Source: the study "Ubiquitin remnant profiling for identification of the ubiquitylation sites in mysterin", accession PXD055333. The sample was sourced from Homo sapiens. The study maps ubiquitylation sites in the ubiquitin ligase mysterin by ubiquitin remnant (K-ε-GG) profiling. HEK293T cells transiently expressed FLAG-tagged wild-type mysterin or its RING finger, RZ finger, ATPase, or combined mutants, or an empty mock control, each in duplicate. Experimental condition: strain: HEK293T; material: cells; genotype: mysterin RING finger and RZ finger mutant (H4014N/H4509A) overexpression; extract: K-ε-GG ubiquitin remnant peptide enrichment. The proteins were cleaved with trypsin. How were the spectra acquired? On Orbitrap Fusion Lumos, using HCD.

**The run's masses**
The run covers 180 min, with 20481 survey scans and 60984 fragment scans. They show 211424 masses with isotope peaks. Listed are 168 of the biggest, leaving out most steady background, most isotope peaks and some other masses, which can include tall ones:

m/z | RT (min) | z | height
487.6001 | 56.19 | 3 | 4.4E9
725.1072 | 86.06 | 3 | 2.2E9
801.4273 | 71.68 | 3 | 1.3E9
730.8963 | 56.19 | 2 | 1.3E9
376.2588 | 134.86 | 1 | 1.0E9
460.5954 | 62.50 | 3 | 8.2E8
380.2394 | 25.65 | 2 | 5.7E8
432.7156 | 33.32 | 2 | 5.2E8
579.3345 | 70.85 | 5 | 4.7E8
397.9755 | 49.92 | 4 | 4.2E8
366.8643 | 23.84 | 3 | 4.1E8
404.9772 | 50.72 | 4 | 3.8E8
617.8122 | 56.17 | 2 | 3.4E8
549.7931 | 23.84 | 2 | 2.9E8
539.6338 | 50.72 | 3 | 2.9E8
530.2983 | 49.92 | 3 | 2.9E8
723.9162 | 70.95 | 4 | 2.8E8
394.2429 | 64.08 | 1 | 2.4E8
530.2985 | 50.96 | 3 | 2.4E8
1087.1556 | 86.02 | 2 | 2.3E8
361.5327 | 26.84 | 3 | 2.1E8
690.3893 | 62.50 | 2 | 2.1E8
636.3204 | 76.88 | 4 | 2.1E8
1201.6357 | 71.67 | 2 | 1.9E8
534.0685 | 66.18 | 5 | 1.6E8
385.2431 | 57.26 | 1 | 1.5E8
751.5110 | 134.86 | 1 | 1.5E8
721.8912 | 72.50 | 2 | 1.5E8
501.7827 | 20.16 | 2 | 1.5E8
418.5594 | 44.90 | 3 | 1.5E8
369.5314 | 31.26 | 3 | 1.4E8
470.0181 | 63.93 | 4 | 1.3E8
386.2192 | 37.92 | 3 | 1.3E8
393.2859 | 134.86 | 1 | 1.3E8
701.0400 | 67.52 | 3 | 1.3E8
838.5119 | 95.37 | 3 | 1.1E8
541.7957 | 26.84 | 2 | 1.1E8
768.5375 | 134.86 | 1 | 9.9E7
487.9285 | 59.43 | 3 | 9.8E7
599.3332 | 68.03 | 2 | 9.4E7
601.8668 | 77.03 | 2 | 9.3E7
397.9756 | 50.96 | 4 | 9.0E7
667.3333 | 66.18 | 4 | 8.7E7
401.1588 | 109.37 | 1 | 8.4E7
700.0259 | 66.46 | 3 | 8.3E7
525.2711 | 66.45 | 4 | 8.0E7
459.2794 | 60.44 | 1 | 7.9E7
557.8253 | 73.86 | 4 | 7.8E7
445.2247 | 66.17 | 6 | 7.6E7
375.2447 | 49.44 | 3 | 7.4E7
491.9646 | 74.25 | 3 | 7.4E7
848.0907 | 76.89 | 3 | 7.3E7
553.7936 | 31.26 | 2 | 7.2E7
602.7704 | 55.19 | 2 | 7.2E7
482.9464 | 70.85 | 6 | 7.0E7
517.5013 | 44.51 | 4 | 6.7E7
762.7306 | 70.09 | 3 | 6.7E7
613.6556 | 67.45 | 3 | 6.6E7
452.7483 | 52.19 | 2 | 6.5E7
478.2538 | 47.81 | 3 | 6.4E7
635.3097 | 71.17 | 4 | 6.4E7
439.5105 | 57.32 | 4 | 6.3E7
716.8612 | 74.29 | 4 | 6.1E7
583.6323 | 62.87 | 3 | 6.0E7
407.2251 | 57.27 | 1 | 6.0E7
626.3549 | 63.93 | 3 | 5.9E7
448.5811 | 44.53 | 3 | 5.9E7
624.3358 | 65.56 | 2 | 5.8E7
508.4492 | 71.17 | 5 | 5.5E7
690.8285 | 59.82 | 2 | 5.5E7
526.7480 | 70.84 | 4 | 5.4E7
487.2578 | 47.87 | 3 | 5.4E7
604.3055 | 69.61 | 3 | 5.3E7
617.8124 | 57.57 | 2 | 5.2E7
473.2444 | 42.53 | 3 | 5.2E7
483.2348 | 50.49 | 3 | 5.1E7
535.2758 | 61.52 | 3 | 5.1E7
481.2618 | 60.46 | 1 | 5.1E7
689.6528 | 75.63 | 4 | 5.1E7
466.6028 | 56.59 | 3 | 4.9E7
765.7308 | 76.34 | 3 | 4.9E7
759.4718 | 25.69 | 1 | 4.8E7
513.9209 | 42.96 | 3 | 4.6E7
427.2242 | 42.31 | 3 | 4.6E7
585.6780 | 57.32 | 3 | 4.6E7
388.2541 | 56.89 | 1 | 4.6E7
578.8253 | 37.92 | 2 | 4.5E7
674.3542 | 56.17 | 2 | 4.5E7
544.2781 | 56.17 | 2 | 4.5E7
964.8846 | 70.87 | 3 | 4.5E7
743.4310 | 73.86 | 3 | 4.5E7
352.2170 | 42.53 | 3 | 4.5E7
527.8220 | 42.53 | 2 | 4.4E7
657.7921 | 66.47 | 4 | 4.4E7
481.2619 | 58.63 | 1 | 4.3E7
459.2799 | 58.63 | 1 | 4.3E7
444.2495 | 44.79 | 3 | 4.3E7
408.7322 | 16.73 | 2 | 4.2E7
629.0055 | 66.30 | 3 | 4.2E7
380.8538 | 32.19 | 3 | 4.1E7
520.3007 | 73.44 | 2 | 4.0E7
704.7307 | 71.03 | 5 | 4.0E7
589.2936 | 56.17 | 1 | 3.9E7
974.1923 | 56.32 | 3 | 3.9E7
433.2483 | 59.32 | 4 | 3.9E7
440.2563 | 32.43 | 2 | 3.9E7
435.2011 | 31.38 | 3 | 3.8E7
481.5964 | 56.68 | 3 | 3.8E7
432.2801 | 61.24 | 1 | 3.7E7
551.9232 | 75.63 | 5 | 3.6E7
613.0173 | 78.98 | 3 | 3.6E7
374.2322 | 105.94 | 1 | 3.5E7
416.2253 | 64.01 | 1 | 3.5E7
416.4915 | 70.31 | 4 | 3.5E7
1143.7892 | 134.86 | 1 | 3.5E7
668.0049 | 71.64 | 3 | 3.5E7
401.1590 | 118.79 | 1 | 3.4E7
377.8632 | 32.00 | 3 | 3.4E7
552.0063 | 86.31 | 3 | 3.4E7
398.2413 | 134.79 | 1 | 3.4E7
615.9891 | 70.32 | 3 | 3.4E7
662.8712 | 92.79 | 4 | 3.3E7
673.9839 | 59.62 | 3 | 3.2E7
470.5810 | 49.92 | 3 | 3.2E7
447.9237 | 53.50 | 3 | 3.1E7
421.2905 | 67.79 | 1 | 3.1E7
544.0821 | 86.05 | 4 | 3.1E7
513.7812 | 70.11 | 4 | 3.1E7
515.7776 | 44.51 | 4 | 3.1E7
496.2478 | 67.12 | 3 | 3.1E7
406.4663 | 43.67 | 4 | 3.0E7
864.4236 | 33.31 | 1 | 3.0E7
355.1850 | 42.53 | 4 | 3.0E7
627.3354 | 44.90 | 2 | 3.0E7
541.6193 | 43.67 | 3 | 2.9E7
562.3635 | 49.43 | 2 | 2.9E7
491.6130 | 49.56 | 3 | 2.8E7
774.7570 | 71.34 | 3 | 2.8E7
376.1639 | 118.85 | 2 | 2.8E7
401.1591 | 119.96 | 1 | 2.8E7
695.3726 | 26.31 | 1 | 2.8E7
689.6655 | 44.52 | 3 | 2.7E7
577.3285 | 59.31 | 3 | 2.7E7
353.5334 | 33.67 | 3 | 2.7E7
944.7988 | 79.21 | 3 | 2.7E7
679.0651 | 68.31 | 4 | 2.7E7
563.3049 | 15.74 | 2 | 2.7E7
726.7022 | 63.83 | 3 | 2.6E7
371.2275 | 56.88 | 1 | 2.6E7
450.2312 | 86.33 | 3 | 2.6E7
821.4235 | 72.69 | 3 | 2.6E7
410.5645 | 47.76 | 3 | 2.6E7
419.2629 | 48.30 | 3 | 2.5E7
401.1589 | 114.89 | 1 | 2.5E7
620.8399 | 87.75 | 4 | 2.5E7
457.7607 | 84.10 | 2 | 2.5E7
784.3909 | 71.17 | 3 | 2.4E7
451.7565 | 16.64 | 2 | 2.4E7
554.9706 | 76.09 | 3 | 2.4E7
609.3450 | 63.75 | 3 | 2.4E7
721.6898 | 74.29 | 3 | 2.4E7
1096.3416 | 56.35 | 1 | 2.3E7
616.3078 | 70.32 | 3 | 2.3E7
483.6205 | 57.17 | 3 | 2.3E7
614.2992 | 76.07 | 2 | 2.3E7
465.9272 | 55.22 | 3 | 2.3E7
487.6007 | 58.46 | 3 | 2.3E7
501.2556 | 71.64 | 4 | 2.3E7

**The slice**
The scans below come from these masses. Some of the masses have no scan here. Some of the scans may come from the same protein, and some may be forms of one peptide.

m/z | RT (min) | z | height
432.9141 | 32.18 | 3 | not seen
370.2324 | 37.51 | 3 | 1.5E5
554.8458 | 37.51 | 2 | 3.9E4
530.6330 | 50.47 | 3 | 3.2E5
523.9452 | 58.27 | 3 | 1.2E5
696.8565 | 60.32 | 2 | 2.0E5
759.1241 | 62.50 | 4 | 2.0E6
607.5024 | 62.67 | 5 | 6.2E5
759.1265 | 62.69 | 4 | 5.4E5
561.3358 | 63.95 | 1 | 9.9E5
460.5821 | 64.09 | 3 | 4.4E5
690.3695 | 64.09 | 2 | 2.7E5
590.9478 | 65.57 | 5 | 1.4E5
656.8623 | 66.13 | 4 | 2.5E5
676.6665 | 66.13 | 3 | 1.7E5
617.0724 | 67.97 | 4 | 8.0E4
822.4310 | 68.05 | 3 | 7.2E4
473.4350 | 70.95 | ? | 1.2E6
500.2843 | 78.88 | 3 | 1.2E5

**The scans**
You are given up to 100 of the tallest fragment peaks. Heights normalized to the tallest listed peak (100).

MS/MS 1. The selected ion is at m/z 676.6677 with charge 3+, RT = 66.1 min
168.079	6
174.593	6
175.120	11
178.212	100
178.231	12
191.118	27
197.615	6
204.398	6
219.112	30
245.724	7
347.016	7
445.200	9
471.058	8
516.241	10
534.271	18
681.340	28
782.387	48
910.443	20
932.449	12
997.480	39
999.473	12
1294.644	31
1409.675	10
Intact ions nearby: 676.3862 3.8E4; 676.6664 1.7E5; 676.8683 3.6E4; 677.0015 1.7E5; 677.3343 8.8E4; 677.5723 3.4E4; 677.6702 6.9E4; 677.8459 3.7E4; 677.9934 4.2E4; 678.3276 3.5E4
Peak identities: 175.120 = y1, 191.118 = a2, 219.112 = b2, 516.241 = int ASK[+114.0429]D, 534.271 = y4, 681.340 = y5, 782.387 = y6, 910.443 = y7, 932.449 = b8, 997.480 = y8, 1294.644 = y11, 1409.675 = y12
Interpretation: FAASK[+114.0429]DPTVSQTFMLDR, 0.99

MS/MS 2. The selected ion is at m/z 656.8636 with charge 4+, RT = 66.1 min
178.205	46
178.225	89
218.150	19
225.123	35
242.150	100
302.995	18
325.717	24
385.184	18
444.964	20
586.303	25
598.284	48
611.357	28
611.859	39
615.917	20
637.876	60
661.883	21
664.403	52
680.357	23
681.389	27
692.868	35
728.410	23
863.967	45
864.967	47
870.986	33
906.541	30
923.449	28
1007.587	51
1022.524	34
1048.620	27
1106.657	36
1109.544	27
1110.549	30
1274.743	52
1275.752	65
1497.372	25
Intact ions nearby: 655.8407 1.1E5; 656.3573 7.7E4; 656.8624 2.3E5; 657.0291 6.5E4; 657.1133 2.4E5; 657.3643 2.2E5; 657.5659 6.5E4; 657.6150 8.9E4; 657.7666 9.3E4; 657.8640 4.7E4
Peak identities: 218.150 = y2, 225.123 = b2-NH3, 242.150 = b2, 598.284 = int PEEK[+114.0429], 637.876 = y11^2+, 664.403 = y6, 681.389 = y12^2+, 906.541 = y7, 1007.587 = y8, 1106.657 = y9, 1274.743 = y11, 1275.752 = y11 isotope
Interpretation: IQPEEK[+114.0429]PVEVSPAVTK[+114.0429]GLYIAK, 0.35

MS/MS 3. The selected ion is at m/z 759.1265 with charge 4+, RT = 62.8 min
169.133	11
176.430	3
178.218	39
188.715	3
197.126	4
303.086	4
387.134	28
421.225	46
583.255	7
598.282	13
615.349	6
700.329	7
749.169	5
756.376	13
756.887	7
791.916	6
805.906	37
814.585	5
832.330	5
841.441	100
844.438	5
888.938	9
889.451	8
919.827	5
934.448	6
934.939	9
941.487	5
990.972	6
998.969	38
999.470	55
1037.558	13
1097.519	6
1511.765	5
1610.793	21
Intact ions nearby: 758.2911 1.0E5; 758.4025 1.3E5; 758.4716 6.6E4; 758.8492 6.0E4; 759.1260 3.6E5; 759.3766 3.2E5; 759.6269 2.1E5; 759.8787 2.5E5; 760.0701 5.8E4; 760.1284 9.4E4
Peak identities: 387.134 = int PC[+57.0215]E, 421.225 = y6^2+, 583.255 = int PC[+57.0215]EPV, 598.282 = int PEEK[+114.0429], 615.349 = y4, 756.376 = b14^2+, 805.906 = b15^2+, 841.441 = y6, 934.448 = b17^2+, 998.969 = b18^2+, 999.470 = b18^2+ isotope, 1037.558 = y8, 1610.793 = b15
Interpretation: AKDTSSEEVNLSHIVPC[+57.0215]EPVPEEK[+114.0429]PK, 0.35 / AKDTSSEEVNLSHIVPC[+57.0215]EPVPEEKPK[+114.0429], 0.20

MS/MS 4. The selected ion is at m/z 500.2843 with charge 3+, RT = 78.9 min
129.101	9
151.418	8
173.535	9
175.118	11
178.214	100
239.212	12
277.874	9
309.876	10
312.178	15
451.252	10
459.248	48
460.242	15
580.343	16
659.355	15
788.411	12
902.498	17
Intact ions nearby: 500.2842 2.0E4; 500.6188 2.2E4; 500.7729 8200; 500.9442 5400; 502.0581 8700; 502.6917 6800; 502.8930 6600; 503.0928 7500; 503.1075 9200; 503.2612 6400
Peak identities: 175.118 = y1, 312.178 = y2, 451.252 = y7^2+, 459.248 = y3, 580.343 = b4-H2O, 659.355 = y5, 788.411 = y6
Interpretation: ELK[+114.0429]LLESIFHR, 0.99

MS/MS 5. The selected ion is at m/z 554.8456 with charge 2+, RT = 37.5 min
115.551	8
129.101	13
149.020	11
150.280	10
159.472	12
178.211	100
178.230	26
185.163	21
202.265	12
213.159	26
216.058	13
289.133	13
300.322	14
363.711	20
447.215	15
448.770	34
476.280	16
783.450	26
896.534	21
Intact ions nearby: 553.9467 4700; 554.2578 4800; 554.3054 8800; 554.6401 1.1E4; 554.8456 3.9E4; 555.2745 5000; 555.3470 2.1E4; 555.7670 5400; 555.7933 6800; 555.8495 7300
Peak identities: 129.101 = y1-H2O, 185.163 = a2, 213.159 = b2, 363.711 = y5^2+, 448.770 = y7^2+, 476.280 = y3, 783.450 = y6, 896.534 = y7
Interpretation: VLIGHISK[+114.0429]K, 0.95

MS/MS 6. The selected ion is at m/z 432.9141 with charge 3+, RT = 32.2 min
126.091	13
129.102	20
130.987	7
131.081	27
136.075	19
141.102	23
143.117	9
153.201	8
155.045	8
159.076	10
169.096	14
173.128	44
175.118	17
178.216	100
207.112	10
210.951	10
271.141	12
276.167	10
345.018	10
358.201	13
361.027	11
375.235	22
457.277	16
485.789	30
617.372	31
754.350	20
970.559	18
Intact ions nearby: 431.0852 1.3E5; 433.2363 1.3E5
Peak identities: nothing assigned
Interpretation: no confident match

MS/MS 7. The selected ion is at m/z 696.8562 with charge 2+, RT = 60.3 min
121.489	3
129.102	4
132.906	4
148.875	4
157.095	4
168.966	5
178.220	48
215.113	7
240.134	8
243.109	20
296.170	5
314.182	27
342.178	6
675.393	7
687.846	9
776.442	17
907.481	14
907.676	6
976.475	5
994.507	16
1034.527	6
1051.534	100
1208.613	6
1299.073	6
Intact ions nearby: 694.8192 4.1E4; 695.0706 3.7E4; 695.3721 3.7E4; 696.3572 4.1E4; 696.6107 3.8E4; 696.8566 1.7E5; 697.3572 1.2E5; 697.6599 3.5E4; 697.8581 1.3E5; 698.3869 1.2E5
Peak identities: nothing assigned
Interpretation: none found

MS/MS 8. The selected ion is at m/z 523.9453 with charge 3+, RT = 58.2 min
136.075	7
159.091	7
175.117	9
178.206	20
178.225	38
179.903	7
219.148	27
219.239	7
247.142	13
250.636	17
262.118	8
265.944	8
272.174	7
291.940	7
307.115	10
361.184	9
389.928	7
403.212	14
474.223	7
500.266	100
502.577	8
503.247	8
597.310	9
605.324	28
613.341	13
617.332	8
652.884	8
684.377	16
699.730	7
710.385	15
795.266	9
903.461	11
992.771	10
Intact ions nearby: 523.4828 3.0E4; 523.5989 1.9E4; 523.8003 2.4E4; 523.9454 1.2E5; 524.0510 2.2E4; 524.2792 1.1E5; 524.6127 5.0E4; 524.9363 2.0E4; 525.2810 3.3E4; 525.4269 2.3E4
Peak identities: 175.117 = y1, 219.148 = a2, 247.142 = b2, 250.636 = y4^2+, 262.118 = int FN, 361.184 = b3, 403.212 = y3, 500.266 = y4, 605.324 = y10^2+, 613.341 = y5, 684.377 = y6
Interpretation: VFNPEGK[+114.0429]ALPPMR, 0.99

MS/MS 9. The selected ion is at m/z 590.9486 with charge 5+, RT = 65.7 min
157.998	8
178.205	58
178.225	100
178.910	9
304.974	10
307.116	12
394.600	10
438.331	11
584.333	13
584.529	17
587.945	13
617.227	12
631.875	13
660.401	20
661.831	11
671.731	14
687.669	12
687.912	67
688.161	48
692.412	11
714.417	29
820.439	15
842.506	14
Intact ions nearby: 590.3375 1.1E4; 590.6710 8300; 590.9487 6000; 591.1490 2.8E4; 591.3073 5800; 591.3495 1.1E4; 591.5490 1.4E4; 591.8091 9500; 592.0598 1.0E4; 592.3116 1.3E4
Peak identities: nothing assigned
Interpretation: none found

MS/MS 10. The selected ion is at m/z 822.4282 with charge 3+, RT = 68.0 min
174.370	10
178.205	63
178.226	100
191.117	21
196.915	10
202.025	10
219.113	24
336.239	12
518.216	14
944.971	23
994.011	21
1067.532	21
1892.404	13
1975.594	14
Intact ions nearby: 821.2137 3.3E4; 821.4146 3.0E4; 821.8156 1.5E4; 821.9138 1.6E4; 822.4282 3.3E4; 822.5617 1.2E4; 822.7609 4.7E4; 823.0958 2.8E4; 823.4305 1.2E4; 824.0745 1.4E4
Peak identities: 191.117 = a2, 219.113 = b2, 994.011 = y17^2+, 1067.532 = y18^2+
Interpretation: AFLFVNK[+114.0429]GLNTDELGQKEEAK, 0.25 / AFLFVNKGLNTDELGQK[+114.0429]EEAK, 0.25 / AFLFVNKGLNTDELGQKEEAK[+114.0429], 0.05

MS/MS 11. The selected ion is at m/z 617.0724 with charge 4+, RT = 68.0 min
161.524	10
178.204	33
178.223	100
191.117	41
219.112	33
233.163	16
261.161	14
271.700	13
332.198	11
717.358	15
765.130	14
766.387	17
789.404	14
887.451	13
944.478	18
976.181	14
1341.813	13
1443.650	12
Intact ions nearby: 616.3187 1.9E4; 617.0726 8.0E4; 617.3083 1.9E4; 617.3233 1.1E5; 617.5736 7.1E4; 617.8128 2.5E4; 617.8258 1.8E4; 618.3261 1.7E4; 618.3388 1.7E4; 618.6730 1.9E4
Peak identities: 191.117 = a2, 219.112 = b2, 332.198 = b3, 766.387 = y14^2+, 789.404 = y7, 887.451 = y15^2+, 944.478 = y16^2+
Interpretation: AFLFVNK[+114.0429]GLNTDELGQKEEAK, 0.90

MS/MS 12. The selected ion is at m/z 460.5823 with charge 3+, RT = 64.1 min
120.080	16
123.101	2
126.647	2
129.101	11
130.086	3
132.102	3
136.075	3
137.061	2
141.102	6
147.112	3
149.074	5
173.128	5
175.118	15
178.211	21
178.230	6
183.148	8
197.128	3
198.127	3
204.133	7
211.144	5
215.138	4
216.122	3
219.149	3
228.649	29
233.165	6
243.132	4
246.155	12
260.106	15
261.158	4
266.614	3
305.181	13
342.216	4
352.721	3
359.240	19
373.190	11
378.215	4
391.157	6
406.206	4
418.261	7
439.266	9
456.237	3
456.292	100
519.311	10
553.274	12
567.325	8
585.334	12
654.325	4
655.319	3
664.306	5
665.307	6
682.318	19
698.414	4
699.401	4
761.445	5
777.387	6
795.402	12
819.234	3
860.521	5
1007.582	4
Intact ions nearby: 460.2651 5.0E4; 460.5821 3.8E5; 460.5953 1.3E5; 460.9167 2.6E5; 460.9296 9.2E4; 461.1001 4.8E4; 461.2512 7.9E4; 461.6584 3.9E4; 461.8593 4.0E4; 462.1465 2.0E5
Peak identities: 120.080 = immonium F, 136.075 = immonium Y, 175.118 = y1, 183.148 = int PL-CO, 211.144 = int PL, 215.138 = int EL-CO, 228.649 = y4^2+, 243.132 = int EL, 246.155 = y2, 342.216 = y3-NH3, 359.240 = y3, 378.215 = a2, 406.206 = b2, 439.266 = y4-NH3, 456.292 = y4, 553.274 = b3, 567.325 = y5-H2O, 585.334 = y5, 654.325 = a4, 664.306 = b4-H2O, 682.318 = b4, 698.414 = y6, 777.387 = b5-H2O, 795.402 = b5
Interpretation: K[+114.0429]YFELEPLAR, 0.99

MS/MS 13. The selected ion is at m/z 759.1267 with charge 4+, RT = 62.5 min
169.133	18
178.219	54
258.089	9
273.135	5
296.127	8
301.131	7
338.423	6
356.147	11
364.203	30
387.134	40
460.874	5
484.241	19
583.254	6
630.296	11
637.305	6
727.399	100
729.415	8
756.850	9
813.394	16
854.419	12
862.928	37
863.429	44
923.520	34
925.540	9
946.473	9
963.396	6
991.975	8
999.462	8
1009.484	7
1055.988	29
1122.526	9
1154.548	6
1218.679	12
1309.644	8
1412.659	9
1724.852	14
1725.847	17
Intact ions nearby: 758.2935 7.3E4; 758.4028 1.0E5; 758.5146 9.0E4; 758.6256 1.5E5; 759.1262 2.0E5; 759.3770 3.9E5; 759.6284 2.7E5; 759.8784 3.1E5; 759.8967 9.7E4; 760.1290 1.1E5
Peak identities: 258.089 = int PC[+57.0215], 356.147 = int PEE, 364.203 = y6^2+, 387.134 = int PC[+57.0215]E, 484.241 = int PEEK, 583.254 = int PC[+57.0215]EPV, 727.399 = y6, 756.850 = b13^2+, 813.394 = b14^2+, 854.419 = b15-NH3^2+, 862.928 = b15^2+, 863.429 = b15^2+ isotope, 923.520 = y8, 1055.988 = b18^2+, 1309.644 = y11, 1724.852 = b15, 1725.847 = b15 isotope
Interpretation: AK[+114.0429]DTSSEEVNLSHIVPC[+57.0215]EPVPEEKPK, 0.60

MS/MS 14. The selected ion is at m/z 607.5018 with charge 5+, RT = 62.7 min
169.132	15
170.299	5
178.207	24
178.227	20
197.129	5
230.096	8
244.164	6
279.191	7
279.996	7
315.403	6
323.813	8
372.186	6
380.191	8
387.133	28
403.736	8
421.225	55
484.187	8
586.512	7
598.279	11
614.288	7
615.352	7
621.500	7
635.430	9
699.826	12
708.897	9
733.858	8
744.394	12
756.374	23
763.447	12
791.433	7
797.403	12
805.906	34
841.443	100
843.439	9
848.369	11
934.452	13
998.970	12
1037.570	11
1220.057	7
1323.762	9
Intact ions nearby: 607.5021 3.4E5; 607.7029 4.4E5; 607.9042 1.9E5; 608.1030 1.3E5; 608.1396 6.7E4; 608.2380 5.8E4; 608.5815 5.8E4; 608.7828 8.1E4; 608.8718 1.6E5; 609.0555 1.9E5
Peak identities: 169.132 = int VP-CO, 197.129 = int VP, 244.164 = y2, 372.186 = int EK[+114.0429], 387.133 = int PC[+57.0215]E, 421.225 = y6^2+, 484.187 = int PC[+57.0215]EP, 615.352 = y4, 699.826 = b13^2+, 744.394 = y5, 756.374 = b14^2+, 797.403 = b15-NH3^2+, 805.906 = b15^2+, 841.443 = y6, 848.369 = b8, 934.452 = b17^2+, 998.970 = b18^2+, 1037.570 = y8
Interpretation: AKDTSSEEVNLSHIVPC[+57.0215]EPVPEEK[+114.0429]PK, 0.75 / AKDTSSEEVNLSHIVPC[+57.0215]EPVPEEKPK[+114.0429], 0.15

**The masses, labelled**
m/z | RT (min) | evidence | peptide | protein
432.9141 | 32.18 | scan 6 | unassigned | -
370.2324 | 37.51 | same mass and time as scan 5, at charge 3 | VLIGHISK[+114.0429]K | GTF3C4
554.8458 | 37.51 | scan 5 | VLIGHISK[+114.0429]K | GTF3C4
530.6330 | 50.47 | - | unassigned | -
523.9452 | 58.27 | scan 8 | VFNPEGK[+114.0429]ALPPMR | GTF3C4
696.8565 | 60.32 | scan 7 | unassigned | -
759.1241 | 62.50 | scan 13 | AK[+114.0429]DTSSEEVNLSHIVPC[+57.0215]EPVPEEKPK (uncertain) | SPART, if the peptide is right
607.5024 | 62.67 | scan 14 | AKDTSSEEVNLSHIVPC[+57.0215]EPVPEEK[+114.0429]PK (site uncertain) | SPART
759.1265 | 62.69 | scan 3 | AKDTSSEEVNLSHIVPC[+57.0215]EPVPEEK[+114.0429]PK (only a guess) | SPART, if the peptide is right
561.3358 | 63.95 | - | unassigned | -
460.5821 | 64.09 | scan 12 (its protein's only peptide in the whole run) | K[+114.0429]YFELEPLAR | ARL15 (rests on one peptide)
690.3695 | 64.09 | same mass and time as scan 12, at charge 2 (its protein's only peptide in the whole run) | K[+114.0429]YFELEPLAR | ARL15 (rests on one peptide)
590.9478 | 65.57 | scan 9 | unassigned | -
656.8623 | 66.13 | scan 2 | IQPEEK[+114.0429]PVEVSPAVTK[+114.0429]GLYIAK (only a guess) | SPART, if the peptide is right
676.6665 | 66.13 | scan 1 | FAASK[+114.0429]DPTVSQTFMLDR | GTF3C4
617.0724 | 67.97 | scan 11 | AFLFVNK[+114.0429]GLNTDELGQKEEAK | SPART
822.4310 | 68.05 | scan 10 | AFLFVNK[+114.0429]GLNTDELGQKEEAK (only a guess) | SPART, if the peptide is right
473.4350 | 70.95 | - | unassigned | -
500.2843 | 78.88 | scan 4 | ELK[+114.0429]LLESIFHR | UBE2Q1

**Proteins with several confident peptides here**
- Scans 1, 5 and 8: 3 peptides of General transcription factor 3C polypeptide 4 (GTF3C4, Q9UKN8). These scans cover residues 133-162 and 729-737 of its 822 residues.
- Scans 11 and 14: 2 peptides of Spartin (SPART, Q8N0X7). These scans cover residues 23-43 and 389-414 of its 666 residues. Scans 2, 3, 10 and 13 may belong here too.